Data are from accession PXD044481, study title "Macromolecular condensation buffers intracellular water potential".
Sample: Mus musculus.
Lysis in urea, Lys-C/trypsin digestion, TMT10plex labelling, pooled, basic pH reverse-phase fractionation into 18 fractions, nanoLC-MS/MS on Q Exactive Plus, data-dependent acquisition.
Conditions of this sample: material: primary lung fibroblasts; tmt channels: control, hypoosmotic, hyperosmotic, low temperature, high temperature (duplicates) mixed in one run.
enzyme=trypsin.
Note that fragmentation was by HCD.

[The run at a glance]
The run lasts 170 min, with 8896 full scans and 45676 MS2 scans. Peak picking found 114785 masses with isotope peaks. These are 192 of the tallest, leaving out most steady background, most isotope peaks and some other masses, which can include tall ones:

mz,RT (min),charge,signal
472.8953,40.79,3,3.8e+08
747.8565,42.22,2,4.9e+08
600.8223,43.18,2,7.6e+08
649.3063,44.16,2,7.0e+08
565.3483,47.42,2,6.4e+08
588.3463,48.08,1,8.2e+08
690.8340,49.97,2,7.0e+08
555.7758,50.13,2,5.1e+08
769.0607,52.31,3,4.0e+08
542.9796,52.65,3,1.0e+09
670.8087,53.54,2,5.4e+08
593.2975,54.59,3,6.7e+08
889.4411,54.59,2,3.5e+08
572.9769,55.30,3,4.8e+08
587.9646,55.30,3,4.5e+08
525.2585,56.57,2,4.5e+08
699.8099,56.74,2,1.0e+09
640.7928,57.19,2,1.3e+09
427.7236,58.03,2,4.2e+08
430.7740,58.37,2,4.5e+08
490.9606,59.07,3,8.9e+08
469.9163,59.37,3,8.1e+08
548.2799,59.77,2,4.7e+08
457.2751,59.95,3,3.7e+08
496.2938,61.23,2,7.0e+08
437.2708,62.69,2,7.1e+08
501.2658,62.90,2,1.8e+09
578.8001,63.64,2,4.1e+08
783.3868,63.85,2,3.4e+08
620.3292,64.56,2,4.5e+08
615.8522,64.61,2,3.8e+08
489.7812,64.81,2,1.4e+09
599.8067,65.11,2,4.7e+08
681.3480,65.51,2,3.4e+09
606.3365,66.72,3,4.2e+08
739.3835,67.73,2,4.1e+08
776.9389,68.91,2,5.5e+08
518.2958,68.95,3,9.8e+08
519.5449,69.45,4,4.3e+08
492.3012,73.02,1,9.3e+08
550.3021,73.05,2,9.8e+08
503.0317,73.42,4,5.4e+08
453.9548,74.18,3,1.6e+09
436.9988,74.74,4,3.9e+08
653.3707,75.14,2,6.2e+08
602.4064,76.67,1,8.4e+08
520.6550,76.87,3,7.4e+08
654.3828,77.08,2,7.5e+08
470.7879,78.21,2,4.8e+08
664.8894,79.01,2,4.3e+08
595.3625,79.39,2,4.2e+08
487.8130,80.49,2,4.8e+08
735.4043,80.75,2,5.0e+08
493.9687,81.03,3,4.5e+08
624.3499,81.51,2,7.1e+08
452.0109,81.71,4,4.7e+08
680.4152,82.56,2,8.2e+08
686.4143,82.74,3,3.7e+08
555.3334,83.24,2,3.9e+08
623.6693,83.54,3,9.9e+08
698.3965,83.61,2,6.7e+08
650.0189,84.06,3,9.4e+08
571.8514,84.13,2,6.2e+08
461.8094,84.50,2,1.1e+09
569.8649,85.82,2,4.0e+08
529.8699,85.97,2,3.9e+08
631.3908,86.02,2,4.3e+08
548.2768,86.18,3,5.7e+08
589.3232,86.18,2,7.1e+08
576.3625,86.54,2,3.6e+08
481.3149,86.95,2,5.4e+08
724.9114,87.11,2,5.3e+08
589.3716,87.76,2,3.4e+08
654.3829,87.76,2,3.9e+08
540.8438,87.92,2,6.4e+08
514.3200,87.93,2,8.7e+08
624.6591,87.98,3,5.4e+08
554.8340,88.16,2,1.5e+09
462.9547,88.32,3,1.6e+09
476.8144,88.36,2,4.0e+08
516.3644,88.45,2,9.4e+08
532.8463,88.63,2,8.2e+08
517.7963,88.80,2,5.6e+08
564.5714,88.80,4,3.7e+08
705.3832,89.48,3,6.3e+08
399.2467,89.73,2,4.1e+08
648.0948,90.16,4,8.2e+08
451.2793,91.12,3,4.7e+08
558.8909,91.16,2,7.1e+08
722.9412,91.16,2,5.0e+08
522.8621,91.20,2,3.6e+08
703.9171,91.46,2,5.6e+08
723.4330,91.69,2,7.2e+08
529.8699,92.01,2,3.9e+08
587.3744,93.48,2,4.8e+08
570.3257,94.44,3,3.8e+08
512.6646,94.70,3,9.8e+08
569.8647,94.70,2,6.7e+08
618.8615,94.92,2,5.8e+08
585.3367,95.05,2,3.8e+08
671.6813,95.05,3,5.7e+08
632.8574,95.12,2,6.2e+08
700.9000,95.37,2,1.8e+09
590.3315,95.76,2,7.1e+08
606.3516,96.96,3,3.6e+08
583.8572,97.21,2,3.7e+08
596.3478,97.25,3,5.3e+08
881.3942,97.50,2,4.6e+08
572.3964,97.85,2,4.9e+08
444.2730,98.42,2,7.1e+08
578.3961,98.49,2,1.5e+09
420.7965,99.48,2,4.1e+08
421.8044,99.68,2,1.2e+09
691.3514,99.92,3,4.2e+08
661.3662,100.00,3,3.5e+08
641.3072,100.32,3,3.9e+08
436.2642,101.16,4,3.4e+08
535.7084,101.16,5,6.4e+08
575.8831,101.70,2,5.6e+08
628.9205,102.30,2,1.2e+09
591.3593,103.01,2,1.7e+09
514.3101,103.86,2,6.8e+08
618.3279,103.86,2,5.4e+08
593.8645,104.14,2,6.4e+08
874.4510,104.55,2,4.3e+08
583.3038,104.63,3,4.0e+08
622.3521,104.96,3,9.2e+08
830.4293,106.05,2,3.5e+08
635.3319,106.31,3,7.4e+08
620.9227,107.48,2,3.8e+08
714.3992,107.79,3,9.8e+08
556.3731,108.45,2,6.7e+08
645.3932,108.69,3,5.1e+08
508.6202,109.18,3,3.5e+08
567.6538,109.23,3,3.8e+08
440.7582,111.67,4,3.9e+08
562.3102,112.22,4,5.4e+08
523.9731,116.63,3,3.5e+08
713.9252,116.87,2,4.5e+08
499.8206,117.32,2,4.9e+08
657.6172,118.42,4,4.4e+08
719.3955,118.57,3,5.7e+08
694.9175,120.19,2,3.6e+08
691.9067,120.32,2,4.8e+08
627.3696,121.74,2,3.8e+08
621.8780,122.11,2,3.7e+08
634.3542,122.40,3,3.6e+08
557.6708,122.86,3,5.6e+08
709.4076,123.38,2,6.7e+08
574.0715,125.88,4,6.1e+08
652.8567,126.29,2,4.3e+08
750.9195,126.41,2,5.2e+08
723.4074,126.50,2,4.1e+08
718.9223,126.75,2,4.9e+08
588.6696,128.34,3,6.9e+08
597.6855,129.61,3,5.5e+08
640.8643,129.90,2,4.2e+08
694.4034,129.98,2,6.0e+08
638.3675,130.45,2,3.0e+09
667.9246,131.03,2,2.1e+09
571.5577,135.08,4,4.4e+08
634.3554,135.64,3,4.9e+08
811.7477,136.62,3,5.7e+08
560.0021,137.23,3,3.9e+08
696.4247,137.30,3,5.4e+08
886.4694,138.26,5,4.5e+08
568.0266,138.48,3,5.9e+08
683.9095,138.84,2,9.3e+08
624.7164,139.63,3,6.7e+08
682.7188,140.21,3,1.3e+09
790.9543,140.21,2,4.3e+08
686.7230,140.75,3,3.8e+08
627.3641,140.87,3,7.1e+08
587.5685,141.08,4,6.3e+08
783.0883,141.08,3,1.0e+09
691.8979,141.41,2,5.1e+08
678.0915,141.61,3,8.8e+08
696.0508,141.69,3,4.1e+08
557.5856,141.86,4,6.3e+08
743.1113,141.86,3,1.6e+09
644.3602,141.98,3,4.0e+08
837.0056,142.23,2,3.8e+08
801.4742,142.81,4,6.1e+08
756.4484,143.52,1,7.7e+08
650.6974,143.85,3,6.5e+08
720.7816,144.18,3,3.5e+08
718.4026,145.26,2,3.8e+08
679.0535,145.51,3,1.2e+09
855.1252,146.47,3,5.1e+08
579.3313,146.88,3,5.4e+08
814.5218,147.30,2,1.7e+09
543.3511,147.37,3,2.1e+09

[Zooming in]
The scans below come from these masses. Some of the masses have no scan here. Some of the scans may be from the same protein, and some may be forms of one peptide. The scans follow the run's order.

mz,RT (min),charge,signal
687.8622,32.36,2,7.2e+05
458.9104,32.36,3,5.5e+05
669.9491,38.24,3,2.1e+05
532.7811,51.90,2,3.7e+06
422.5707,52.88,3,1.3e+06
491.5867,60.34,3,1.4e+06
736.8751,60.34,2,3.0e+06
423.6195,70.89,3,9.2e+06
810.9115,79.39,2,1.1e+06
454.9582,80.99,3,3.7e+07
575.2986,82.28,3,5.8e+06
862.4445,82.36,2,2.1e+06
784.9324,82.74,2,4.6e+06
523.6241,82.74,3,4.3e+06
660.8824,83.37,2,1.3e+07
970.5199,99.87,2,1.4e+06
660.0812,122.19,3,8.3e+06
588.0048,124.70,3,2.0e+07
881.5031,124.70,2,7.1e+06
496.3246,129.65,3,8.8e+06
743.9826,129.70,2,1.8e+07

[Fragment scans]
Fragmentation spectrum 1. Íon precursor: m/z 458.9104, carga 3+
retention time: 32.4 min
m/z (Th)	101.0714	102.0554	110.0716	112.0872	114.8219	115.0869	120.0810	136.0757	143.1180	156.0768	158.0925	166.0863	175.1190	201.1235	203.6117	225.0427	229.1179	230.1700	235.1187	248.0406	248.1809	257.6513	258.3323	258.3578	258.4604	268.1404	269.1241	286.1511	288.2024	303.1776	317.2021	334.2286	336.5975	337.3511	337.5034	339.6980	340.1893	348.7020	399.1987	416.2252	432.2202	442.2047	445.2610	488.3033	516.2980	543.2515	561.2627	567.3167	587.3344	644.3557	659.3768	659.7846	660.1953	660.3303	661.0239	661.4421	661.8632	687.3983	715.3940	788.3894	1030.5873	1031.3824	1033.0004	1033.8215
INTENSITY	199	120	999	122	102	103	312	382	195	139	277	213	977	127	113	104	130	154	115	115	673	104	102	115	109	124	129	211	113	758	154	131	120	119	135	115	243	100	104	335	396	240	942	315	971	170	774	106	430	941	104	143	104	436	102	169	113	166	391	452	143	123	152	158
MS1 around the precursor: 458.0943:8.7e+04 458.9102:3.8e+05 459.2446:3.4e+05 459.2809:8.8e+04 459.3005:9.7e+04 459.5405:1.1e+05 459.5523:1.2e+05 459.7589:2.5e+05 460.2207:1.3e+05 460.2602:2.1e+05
Interpreted peaks: {"175.12": "y1", "303.18": "y2", "432.22": "y3", "561.26": "y4", "660.33": "y5", "788.39": "y7", "317.20": "b1", "445.26": "b2", "516.30": "b3", "587.33": "b4", "644.36": "b5", "715.39": "b6", "158.09": "y1-NH3", "286.15": "y2-NH3", "543.25": "y4-H2O", "488.30": "a3", "687.40": "a6", "201.12": "internal VE-CO", "229.12": "internal VE", "101.07": "immonium Q", "102.06": "immonium E", "112.09": "immonium R-NH3", "230.17": "tag ion"}
Proposed peptides:
* (tmt)-SQAAGAVEEQR (near certain)

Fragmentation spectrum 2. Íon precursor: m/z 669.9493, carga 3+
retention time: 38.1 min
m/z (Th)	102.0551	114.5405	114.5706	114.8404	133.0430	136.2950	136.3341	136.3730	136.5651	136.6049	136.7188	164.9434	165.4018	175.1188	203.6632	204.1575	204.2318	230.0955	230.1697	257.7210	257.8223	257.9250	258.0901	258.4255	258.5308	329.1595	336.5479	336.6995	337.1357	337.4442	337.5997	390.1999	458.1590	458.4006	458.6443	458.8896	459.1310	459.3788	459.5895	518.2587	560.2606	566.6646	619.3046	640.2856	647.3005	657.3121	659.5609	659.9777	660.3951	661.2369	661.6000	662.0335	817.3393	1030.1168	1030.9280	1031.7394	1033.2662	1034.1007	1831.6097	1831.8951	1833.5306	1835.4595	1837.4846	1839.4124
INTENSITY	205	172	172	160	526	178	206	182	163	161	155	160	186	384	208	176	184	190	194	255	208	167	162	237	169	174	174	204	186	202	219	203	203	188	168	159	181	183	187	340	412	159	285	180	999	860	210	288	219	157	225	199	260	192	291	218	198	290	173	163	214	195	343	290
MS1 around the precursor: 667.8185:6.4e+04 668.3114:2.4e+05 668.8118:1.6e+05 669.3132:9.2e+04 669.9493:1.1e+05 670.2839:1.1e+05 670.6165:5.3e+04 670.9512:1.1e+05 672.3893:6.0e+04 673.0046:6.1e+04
Interpreted peaks: {"175.12": "y1", "560.26": "y4", "657.31": "y5", "329.16": "y5++", "817.34": "y6", "390.20": "b1", "518.26": "b2", "647.30": "b3", "640.29": "y5-NH3", "619.30": "a3", "102.06": "immonium E", "133.04": "immonium C(cam)", "230.17": "tag ion"}
Proposed peptides:
* (tmt)-C(cam)QEPC(cam)TGEC(cam)PPC(cam)QR (near certain)

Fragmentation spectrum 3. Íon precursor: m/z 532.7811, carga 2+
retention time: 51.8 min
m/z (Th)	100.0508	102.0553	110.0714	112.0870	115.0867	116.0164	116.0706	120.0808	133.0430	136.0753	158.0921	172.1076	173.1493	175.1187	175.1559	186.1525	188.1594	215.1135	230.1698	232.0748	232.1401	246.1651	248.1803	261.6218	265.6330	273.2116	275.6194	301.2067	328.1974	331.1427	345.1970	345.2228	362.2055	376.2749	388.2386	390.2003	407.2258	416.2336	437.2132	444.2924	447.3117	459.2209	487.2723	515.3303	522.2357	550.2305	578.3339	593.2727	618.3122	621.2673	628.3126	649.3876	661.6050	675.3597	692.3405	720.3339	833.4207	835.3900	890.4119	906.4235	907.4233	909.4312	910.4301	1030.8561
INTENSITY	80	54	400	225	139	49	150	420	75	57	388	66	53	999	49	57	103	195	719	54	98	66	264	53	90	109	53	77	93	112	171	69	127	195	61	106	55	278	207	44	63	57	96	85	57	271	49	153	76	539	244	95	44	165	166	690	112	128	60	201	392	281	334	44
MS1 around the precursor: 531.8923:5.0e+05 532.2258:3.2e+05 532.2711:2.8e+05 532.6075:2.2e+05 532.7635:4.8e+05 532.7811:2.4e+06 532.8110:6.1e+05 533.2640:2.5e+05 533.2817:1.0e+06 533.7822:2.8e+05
Interpreted peaks: {"175.12": "y1", "232.14": "y2", "345.22": "y3", "444.29": "y4", "515.33": "y5", "675.36": "y6", "390.20": "b1", "550.23": "b2", "621.27": "b3", "720.33": "b4", "833.42": "b5", "158.09": "y1-NH3", "215.11": "y2-NH3", "328.20": "y3-NH3", "362.21": "a1", "522.24": "a2", "593.27": "a3", "692.34": "a4", "331.14": "internal C(cam)AV", "112.09": "immonium R-NH3", "133.04": "immonium C(cam)", "230.17": "tag ion"}
Proposed peptides:
* (tmt)-C(cam)C(cam)AVLGR (near certain)

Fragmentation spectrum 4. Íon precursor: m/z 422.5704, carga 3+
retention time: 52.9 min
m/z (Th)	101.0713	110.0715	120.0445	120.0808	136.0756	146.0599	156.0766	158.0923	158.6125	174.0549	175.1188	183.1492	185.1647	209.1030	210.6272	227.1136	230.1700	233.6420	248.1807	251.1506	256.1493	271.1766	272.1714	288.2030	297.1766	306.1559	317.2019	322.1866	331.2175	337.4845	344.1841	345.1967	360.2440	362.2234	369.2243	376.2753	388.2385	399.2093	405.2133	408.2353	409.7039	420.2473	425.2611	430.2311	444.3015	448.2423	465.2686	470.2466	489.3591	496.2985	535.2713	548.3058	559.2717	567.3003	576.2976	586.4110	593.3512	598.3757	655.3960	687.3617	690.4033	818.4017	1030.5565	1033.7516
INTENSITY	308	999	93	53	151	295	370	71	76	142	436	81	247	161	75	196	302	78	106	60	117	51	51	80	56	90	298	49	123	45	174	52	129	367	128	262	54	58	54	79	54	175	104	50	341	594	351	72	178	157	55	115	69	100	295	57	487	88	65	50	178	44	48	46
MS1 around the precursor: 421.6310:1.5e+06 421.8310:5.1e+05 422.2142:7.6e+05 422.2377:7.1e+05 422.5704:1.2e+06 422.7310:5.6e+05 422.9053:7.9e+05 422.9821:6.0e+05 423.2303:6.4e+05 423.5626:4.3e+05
Interpreted peaks: {"175.12": "y1", "288.20": "y2", "425.26": "y3", "496.30": "y4", "593.35": "y5", "297.18": "y5++", "690.40": "y6", "317.20": "b1", "448.24": "b2", "576.30": "b3", "158.09": "y1-NH3", "271.18": "y2-NH3", "408.24": "y3-NH3", "430.23": "b2-H2O", "559.27": "b3-NH3", "420.25": "a2", "548.31": "a3", "209.10": "internal AH", "251.15": "internal HL", "306.16": "internal PAH", "322.19": "internal AHL", "101.07": "immonium Q", "110.07": "immonium H", "230.17": "tag ion"}
Proposed peptides:
* (tmt)-SMQPPAHLR (near certain)

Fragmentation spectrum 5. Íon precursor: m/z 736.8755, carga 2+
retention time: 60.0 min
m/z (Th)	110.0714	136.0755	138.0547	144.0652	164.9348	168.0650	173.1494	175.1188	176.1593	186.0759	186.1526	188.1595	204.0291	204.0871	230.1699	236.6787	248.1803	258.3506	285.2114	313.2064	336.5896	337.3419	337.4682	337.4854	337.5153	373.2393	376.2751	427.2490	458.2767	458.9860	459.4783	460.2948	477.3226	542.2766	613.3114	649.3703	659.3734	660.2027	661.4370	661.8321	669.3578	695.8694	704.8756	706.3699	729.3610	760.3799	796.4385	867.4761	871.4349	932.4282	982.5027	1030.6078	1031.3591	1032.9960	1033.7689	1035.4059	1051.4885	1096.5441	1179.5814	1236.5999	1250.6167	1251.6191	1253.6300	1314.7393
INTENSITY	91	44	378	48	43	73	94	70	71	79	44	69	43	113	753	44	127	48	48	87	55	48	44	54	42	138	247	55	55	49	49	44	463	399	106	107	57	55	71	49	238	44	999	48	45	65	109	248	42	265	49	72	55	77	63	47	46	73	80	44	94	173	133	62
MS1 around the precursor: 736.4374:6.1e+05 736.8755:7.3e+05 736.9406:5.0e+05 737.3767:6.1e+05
Interpreted peaks: {"376.28": "y1", "477.32": "y2", "649.37": "y4", "796.44": "y5", "867.48": "y6", "982.50": "y7", "1096.54": "y8", "460.29": "y2-NH3", "427.25": "b2-CH4SO", "542.28": "b3-CH4SO", "613.31": "b4-CH4SO", "760.38": "b5-CH4SO", "932.43": "b7-CH4SO", "704.88": "precursor-CH4SO++", "230.17": "tag ion"}
Proposed peptides:
* (tmt)-M(ox)NDAFGDTK(tmt) (near certain)

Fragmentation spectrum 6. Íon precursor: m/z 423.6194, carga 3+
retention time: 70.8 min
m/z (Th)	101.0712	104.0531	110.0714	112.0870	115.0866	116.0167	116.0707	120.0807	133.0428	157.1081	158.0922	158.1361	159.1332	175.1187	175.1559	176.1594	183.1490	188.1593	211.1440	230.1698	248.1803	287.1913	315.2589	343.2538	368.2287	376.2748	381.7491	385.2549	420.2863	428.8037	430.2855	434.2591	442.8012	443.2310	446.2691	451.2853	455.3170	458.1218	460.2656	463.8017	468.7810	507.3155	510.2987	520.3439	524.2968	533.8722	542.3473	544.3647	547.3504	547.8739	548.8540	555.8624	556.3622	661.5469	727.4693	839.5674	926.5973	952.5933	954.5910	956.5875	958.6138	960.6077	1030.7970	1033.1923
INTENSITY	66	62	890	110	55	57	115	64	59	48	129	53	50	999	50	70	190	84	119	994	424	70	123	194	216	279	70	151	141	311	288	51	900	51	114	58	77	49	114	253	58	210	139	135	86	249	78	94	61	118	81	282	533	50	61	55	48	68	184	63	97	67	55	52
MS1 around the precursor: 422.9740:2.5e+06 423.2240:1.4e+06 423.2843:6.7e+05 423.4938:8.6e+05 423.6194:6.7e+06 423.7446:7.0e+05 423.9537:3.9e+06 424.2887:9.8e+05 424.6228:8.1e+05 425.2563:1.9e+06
Interpreted peaks: {"175.12": "y1", "385.25": "y3", "839.57": "y5", "420.29": "y5++", "926.60": "y6", "463.80": "y6++", "343.25": "b1", "430.29": "b2", "442.80": "b4++", "547.87": "b6++", "157.11": "y1-H2O", "158.09": "y1-NH3", "368.23": "y3-NH3", "315.26": "a1", "542.35": "internal SPK(tmt)", "112.09": "immonium R-NH3", "230.17": "tag ion"}
Proposed peptides:
* (tmt)-LSPK(tmt)PLR (very likely)

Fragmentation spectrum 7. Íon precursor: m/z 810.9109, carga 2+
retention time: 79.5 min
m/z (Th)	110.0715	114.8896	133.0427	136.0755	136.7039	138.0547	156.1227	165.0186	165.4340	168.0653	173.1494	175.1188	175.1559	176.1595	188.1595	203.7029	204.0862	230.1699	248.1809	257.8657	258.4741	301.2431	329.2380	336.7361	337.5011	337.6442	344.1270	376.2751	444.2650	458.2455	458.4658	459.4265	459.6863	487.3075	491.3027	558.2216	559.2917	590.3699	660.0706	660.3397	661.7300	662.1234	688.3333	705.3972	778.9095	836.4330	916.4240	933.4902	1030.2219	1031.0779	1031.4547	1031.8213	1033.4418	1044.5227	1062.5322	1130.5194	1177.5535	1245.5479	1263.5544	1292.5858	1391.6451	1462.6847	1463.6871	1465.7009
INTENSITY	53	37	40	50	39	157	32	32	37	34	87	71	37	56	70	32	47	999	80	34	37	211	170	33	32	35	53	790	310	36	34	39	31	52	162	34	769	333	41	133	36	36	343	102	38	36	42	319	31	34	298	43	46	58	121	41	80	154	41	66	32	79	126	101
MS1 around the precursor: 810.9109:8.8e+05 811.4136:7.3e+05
Interpreted peaks: {"376.28": "y1", "491.30": "y2", "590.37": "y3", "705.40": "y4", "836.43": "y5", "933.49": "y6", "1062.53": "y7", "1177.55": "y8", "1292.59": "y9", "329.24": "b1", "444.27": "b2", "559.29": "b3", "688.33": "b4", "916.42": "b6", "1031.45": "b7", "1130.52": "b8", "1245.55": "b9", "458.25": "y6-H2O++", "1044.52": "y7-H2O", "301.24": "a1", "660.34": "a4", "344.13": "internal PMD", "558.22": "internal PMDVD", "230.17": "tag ion"}
Proposed peptides:
* (tmt)-VDDEPMDVDK(tmt) (near certain)

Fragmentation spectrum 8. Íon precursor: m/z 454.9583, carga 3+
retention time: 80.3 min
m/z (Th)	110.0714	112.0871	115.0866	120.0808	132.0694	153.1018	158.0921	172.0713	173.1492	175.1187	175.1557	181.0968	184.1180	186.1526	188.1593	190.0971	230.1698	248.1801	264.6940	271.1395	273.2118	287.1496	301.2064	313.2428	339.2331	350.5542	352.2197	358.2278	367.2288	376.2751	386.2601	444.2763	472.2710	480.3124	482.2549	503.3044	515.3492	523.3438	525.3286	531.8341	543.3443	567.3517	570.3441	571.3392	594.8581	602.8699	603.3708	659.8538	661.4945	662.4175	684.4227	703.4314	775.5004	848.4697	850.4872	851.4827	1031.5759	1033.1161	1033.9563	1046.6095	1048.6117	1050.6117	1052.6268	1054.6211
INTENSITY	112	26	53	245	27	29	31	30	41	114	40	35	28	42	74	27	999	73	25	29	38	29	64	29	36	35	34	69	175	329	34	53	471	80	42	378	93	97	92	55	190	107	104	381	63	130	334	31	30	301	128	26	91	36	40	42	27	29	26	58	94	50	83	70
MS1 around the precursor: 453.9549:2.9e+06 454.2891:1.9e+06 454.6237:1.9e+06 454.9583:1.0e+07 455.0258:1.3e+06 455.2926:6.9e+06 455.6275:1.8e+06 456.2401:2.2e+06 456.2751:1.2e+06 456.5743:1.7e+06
Interpreted peaks: {"376.28": "y1", "531.83": "y7++", "301.21": "b1", "358.23": "b2", "472.27": "b3", "571.34": "b4", "684.42": "b5", "515.35": "y2-NH3", "662.42": "y3-NH3", "775.50": "y4-NH3", "273.21": "a1", "444.28": "a3", "543.34": "a4", "271.14": "internal GNV", "112.09": "immonium R-NH3", "120.08": "immonium F", "230.17": "tag ion"}
Proposed peptides:
* (tmt)-AGNVIFRK(tmt) (near certain)

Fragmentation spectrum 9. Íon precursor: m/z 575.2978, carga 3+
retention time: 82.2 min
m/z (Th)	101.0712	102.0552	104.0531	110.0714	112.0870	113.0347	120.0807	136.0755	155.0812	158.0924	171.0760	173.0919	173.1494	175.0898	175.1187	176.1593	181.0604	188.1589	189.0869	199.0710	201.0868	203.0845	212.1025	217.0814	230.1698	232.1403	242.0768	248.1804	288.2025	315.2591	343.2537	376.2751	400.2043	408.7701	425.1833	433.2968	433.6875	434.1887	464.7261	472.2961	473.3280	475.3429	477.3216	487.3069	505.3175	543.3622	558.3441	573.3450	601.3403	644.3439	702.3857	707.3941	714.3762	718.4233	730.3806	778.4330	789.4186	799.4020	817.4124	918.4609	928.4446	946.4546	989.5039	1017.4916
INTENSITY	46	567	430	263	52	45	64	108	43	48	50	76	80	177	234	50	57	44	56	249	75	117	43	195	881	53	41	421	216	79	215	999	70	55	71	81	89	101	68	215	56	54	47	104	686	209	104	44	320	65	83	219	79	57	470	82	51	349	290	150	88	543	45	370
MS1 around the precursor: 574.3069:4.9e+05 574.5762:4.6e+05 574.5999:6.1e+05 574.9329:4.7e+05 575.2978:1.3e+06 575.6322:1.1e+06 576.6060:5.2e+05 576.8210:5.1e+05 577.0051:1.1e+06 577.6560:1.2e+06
Interpreted peaks: {"376.28": "y1", "505.32": "y2", "707.39": "y4", "778.43": "y5", "343.25": "b1", "472.30": "b2", "601.34": "b3", "730.38": "b4", "817.41": "b5", "946.45": "b6", "1017.49": "b7", "487.31": "y2-H2O", "558.34": "y3-H2O", "799.40": "b5-H2O", "928.44": "b6-H2O", "315.26": "a1", "573.35": "a3", "702.39": "a4", "789.42": "a5", "918.46": "a6", "989.50": "a7", "173.09": "internal EA-CO", "175.09": "internal AM-CO", "189.09": "internal ES-CO", "199.07": "internal ES-H2O", "201.09": "internal EA", "203.08": "internal AM", "217.08": "internal ES", "102.06": "immonium E", "104.05": "immonium M", "230.17": "tag ion"}
Proposed peptides:
* (tmt)-IEEESEAMAEK(tmt) (near certain)

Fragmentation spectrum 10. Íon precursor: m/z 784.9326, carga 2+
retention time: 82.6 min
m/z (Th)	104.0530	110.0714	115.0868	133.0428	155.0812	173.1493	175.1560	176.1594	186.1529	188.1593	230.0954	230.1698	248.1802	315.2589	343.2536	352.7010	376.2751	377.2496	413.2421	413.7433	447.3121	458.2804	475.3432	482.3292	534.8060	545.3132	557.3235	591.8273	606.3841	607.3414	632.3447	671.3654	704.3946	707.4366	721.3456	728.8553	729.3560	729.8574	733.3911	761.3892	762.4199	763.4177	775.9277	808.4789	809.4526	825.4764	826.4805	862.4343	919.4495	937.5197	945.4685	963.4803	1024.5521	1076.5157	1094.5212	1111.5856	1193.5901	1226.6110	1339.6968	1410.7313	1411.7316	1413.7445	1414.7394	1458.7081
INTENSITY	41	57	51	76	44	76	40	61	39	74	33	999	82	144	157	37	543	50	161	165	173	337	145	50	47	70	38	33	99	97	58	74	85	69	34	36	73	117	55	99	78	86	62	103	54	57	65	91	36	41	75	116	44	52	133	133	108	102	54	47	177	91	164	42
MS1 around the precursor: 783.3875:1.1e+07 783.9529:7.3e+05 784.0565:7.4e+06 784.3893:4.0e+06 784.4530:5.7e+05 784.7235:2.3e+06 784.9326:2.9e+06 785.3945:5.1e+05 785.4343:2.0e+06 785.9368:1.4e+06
Interpreted peaks: {"376.28": "y1", "475.34": "y2", "606.38": "y3", "707.44": "y4", "808.48": "y5", "937.52": "y6", "1024.55": "y7", "1111.59": "y8", "1226.61": "y9", "343.25": "b1", "458.28": "b2", "545.31": "b3", "632.34": "b4", "761.39": "b5", "862.43": "b6", "963.48": "b7", "1094.52": "b8", "1193.59": "b9", "945.47": "b7-H2O", "1076.52": "b8-H2O", "315.26": "a1", "733.39": "a5", "775.93": "precursor-H2O++", "104.05": "immonium M", "230.17": "tag ion"}
Proposed peptides:
* (tmt)-LDSSETTMVK(tmt) (near certain)

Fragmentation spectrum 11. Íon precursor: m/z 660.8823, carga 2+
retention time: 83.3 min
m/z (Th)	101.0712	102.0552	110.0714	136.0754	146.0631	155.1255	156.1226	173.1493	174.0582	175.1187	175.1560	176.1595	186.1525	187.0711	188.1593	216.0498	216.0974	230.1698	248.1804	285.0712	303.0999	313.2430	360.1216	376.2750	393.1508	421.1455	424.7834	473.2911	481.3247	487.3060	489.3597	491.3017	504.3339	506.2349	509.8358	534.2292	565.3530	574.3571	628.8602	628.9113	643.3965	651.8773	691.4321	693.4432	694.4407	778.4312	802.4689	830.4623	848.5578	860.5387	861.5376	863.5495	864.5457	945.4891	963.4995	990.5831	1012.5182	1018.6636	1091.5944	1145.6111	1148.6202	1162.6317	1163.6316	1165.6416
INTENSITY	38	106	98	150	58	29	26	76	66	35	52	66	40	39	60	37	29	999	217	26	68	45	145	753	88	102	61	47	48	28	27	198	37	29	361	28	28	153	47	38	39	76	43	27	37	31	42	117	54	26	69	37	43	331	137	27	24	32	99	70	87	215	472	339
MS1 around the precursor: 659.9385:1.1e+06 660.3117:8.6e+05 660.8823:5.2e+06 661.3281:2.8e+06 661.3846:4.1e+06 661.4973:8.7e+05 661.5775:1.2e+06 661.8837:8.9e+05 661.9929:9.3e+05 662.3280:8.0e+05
Interpreted peaks: {"376.28": "y1", "491.30": "y2", "848.56": "y3", "481.32": "y4++", "1018.66": "y5", "509.84": "y5++", "574.36": "y6++", "174.06": "b1", "303.10": "b2", "360.12": "b3", "830.46": "b5", "945.49": "b6", "473.29": "y2-H2O", "565.35": "y6-H2O++", "146.06": "a1", "802.47": "a5", "651.88": "precursor-H2O++", "643.40": "internal GLK(tmt)D", "102.06": "immonium E", "230.17": "tag ion"}
Proposed peptides:
* (ac)-MEGLK(tmt)DK(tmt) (near certain)

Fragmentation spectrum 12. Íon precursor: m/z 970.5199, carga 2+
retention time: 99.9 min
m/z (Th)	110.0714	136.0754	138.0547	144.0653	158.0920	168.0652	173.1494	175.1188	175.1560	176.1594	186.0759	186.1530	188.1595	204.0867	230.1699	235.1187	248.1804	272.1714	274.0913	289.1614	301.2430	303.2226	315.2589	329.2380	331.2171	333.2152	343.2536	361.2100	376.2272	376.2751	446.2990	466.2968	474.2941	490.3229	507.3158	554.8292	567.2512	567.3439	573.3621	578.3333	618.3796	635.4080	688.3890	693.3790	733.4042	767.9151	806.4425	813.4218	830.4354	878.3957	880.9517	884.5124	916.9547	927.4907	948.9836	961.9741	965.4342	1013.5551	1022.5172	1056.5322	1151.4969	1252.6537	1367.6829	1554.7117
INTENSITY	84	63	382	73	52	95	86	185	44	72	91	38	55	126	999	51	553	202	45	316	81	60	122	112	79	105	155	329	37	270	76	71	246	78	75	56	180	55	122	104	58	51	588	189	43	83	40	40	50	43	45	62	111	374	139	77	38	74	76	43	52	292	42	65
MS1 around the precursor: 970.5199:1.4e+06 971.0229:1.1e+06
Interpreted peaks: {"376.28": "y1", "507.32": "y2", "693.38": "y4", "830.44": "y5", "927.49": "y6", "1056.53": "y7", "1252.65": "y9", "1367.68": "y10", "361.21": "b1", "474.29": "b2", "573.36": "b3", "688.39": "b4", "884.51": "b6", "1013.56": "b7", "333.22": "a1", "446.30": "a2", "110.07": "immonium H", "230.17": "tag ion"}
Proposed peptides:
* (tmt)-MIVDPVEPHGEMK(tmt) (near certain)

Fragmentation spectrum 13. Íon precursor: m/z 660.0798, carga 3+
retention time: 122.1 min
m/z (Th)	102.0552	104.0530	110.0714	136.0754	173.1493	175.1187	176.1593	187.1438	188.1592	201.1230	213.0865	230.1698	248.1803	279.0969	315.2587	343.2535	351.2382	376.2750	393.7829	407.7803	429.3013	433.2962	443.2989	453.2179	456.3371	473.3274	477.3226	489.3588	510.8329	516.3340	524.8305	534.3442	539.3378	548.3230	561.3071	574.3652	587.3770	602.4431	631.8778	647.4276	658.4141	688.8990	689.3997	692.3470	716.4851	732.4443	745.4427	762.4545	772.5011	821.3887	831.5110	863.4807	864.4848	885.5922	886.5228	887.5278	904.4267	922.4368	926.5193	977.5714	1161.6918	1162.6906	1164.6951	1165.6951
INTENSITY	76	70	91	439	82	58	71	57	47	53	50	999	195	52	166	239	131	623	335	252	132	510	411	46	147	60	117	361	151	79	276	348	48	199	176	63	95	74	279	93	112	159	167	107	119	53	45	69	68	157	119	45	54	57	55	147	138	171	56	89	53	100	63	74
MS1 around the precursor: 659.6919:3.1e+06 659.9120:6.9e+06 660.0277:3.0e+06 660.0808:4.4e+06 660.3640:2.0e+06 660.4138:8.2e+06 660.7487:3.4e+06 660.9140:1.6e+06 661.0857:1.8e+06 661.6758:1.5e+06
Interpreted peaks: {"376.28": "y1", "489.36": "y2", "602.44": "y3", "716.49": "y4", "831.51": "y5", "351.24": "b2++", "407.78": "b3++", "885.59": "b4", "443.30": "b4++", "524.83": "b5++", "574.37": "b6++", "631.88": "b7++", "688.90": "b8++", "745.44": "b9++", "136.08": "immonium Y", "230.17": "tag ion", "689.40": "b8++ M+1"}
Proposed peptides:
* (tmt)-K(tmt)NLAYVDNILK(tmt) (near certain)

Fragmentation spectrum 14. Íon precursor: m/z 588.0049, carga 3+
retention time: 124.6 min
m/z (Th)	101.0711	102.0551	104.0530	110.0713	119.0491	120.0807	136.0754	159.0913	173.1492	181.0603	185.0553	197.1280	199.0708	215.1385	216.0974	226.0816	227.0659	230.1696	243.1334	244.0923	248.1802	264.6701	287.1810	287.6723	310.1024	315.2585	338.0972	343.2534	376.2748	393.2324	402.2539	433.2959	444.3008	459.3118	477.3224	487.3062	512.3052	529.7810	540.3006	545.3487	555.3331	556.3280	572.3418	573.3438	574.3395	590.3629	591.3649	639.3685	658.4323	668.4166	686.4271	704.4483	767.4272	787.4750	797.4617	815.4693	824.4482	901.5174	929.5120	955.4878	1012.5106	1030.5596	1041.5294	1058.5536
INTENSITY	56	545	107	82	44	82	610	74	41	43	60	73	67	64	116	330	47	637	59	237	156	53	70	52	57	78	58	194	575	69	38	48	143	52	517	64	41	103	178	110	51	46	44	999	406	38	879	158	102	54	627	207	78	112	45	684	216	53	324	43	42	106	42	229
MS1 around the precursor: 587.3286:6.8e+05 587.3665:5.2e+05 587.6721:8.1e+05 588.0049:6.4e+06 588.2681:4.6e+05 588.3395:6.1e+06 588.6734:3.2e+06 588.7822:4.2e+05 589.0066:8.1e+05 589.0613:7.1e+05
Interpreted peaks: {"376.27": "y1", "477.32": "y2", "591.36": "y3", "704.45": "y4", "343.25": "b1", "444.30": "b2", "573.34": "b3", "686.43": "b4", "815.47": "b5", "929.51": "b6", "1058.55": "b7", "459.31": "y2-H2O", "574.34": "y3-NH3", "287.18": "y3-H2O++", "287.67": "y3-NH3++", "529.78": "y7-H2O++", "555.33": "b3-H2O", "668.42": "b4-H2O", "797.46": "b5-H2O", "1041.53": "b7-NH3", "315.26": "a1", "545.35": "a3", "658.43": "a4", "787.48": "a5", "901.52": "a6", "1030.56": "a7", "215.14": "internal EL-CO", "216.10": "internal NT", "226.08": "internal EN-H2O", "243.13": "internal EL", "244.09": "internal EN", "102.06": "immonium E", "230.17": "tag ion"}
Proposed peptides:
* (tmt)-LTELENELNTK(tmt) (near certain)

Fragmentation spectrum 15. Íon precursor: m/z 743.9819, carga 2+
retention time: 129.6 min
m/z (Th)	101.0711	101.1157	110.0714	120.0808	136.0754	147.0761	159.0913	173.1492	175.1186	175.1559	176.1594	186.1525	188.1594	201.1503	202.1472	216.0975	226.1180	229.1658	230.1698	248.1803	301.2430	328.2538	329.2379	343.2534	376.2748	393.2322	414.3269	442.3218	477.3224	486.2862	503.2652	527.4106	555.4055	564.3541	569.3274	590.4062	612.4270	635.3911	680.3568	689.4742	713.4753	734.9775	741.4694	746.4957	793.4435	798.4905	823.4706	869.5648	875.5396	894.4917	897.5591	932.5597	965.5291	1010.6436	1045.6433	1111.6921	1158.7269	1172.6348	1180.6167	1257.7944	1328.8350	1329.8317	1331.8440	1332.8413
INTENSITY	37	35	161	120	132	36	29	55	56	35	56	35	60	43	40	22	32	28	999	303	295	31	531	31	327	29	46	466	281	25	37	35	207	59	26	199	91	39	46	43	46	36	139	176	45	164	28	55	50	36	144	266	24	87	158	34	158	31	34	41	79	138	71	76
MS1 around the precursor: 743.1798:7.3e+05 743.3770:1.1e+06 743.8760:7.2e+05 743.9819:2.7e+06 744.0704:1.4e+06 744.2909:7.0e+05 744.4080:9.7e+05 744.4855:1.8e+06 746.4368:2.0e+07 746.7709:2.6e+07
Interpreted peaks: {"376.27": "y1", "477.32": "y2", "590.41": "y3", "689.47": "y4", "746.50": "y5", "875.54": "y6", "932.56": "y7", "1045.64": "y8", "1158.73": "y9", "329.24": "b1", "442.32": "b2", "555.41": "b3", "612.43": "b4", "741.47": "b5", "798.49": "b6", "897.56": "b7", "1010.64": "b8", "1111.69": "b9", "301.24": "a1", "414.33": "a2", "527.41": "a3", "713.48": "a5", "869.56": "a7", "734.98": "precursor-H2O++", "230.17": "tag ion"}
Proposed peptides:
* (tmt)-VLLGEGVLTK(tmt) (likely)
* (tmt)-VLIGEGVLTK(tmt) (long shot)
I/L variants: identical fragment masses.

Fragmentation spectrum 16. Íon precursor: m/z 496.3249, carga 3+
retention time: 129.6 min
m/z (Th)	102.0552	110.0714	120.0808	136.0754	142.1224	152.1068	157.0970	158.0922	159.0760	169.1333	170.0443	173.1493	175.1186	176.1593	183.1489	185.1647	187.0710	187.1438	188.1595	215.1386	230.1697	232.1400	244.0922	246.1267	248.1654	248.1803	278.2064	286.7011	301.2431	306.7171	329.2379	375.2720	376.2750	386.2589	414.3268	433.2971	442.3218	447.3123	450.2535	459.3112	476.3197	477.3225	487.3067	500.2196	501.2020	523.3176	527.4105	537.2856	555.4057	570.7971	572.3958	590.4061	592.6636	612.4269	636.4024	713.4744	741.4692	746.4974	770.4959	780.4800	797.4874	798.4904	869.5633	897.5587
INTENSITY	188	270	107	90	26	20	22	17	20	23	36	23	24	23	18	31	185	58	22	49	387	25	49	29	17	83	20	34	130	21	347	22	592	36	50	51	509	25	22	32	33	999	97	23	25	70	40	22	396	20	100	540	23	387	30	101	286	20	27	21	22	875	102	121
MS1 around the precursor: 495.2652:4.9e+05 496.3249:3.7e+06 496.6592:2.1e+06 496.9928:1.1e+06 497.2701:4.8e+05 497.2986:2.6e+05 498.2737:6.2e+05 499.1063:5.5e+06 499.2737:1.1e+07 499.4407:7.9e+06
Interpreted peaks: {"376.28": "y1", "477.32": "y2", "590.41": "y3", "746.50": "y5", "329.24": "b1", "442.32": "b2", "555.41": "b3", "612.43": "b4", "741.47": "b5", "798.49": "b6", "897.56": "b7", "459.31": "y2-H2O", "572.40": "y3-H2O", "286.70": "y3-H2O++", "780.48": "b6-H2O", "301.24": "a1", "414.33": "a2", "527.41": "a3", "713.47": "a5", "770.50": "a6", "869.56": "a7", "157.10": "internal GV", "159.08": "internal GE-CO", "187.07": "internal GE", "187.14": "internal LT-CO", "215.14": "internal LT", "244.09": "internal GEG", "102.06": "immonium E", "230.17": "tag ion"}
Proposed peptides:
* (tmt)-VLLGEGVLTK(tmt) (likely)
* (tmt)-VLIGEGVLTK(tmt) (long shot)
I/L variants: identical fragment masses.

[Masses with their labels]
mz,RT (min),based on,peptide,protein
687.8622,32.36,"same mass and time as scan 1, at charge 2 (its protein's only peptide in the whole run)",(tmt)-SQAAGAVEEQR,Kti12 (rests on one peptide)
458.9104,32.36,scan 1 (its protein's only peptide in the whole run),(tmt)-SQAAGAVEEQR,Kti12 (rests on one peptide)
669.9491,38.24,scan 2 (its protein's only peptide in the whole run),(tmt)-C(cam)QEPC(cam)TGEC(cam)PPC(cam)QR,Znfx1 (rests on one peptide)
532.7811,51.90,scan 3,(tmt)-C(cam)C(cam)AVLGR,Pkn2
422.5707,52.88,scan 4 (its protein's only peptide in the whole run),(tmt)-SMQPPAHLR,Nebl (rests on one peptide)
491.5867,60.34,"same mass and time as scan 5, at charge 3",(tmt)-M(ox)NDAFGDTK(tmt),Trim28
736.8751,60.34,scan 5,(tmt)-M(ox)NDAFGDTK(tmt),Trim28
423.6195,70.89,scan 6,(tmt)-LSPK(tmt)PLR,Plekhf1
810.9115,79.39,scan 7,(tmt)-VDDEPMDVDK(tmt),Ik
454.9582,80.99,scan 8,(tmt)-AGNVIFRK(tmt),Oxct1
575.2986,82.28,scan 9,(tmt)-IEEESEAMAEK(tmt),Vps37c
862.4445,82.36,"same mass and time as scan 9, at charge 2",(tmt)-IEEESEAMAEK(tmt),Vps37c
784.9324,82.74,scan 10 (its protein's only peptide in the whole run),(tmt)-LDSSETTMVK(tmt),Sae1 (rests on one peptide)
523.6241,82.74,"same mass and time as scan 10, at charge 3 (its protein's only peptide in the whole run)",(tmt)-LDSSETTMVK(tmt),Sae1 (rests on one peptide)
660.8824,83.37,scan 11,(ac)-MEGLK(tmt)DK(tmt),Vps37c
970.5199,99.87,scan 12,(tmt)-MIVDPVEPHGEMK(tmt),Trim28
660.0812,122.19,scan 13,(tmt)-K(tmt)NLAYVDNILK(tmt),Pkn2
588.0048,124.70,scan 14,(tmt)-LTELENELNTK(tmt),Afdn
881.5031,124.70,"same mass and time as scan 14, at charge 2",(tmt)-LTELENELNTK(tmt),Afdn
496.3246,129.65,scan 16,(tmt)-VLLGEGVLTK(tmt) (I or L uncertain),Plekhf1 (or a close relative)
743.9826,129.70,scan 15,(tmt)-VLLGEGVLTK(tmt) (I or L uncertain),Plekhf1 (or a close relative)

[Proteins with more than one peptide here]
- Scans 3 and 13: 2 peptides of Serine/threonine-protein kinase N2 (Pkn2, Q8BWW9). These scans cover residues 77-87 and 658-664 of its 983 residues.
- Scans 5 and 12: 2 peptides of Transcription intermediary factor 1-beta (Trim28, Q62318). These scans cover residues 379-391 and 796-804 of its 834 residues.
- Scans 6, 15 and 16: 2 peptides of Pleckstrin homology domain-containing family F member 1 (Plekhf1, Q3TB82). These scans cover residues 35-44 and 196-202 of its 279 residues. 1 of the peptides could also come from a close relative.
- Scans 9 and 11: 2 peptides of Vacuolar protein sorting-associated protein 37C (Vps37c, Q8R105). These scans cover residues 1-7 and 111-121 of its 352 residues.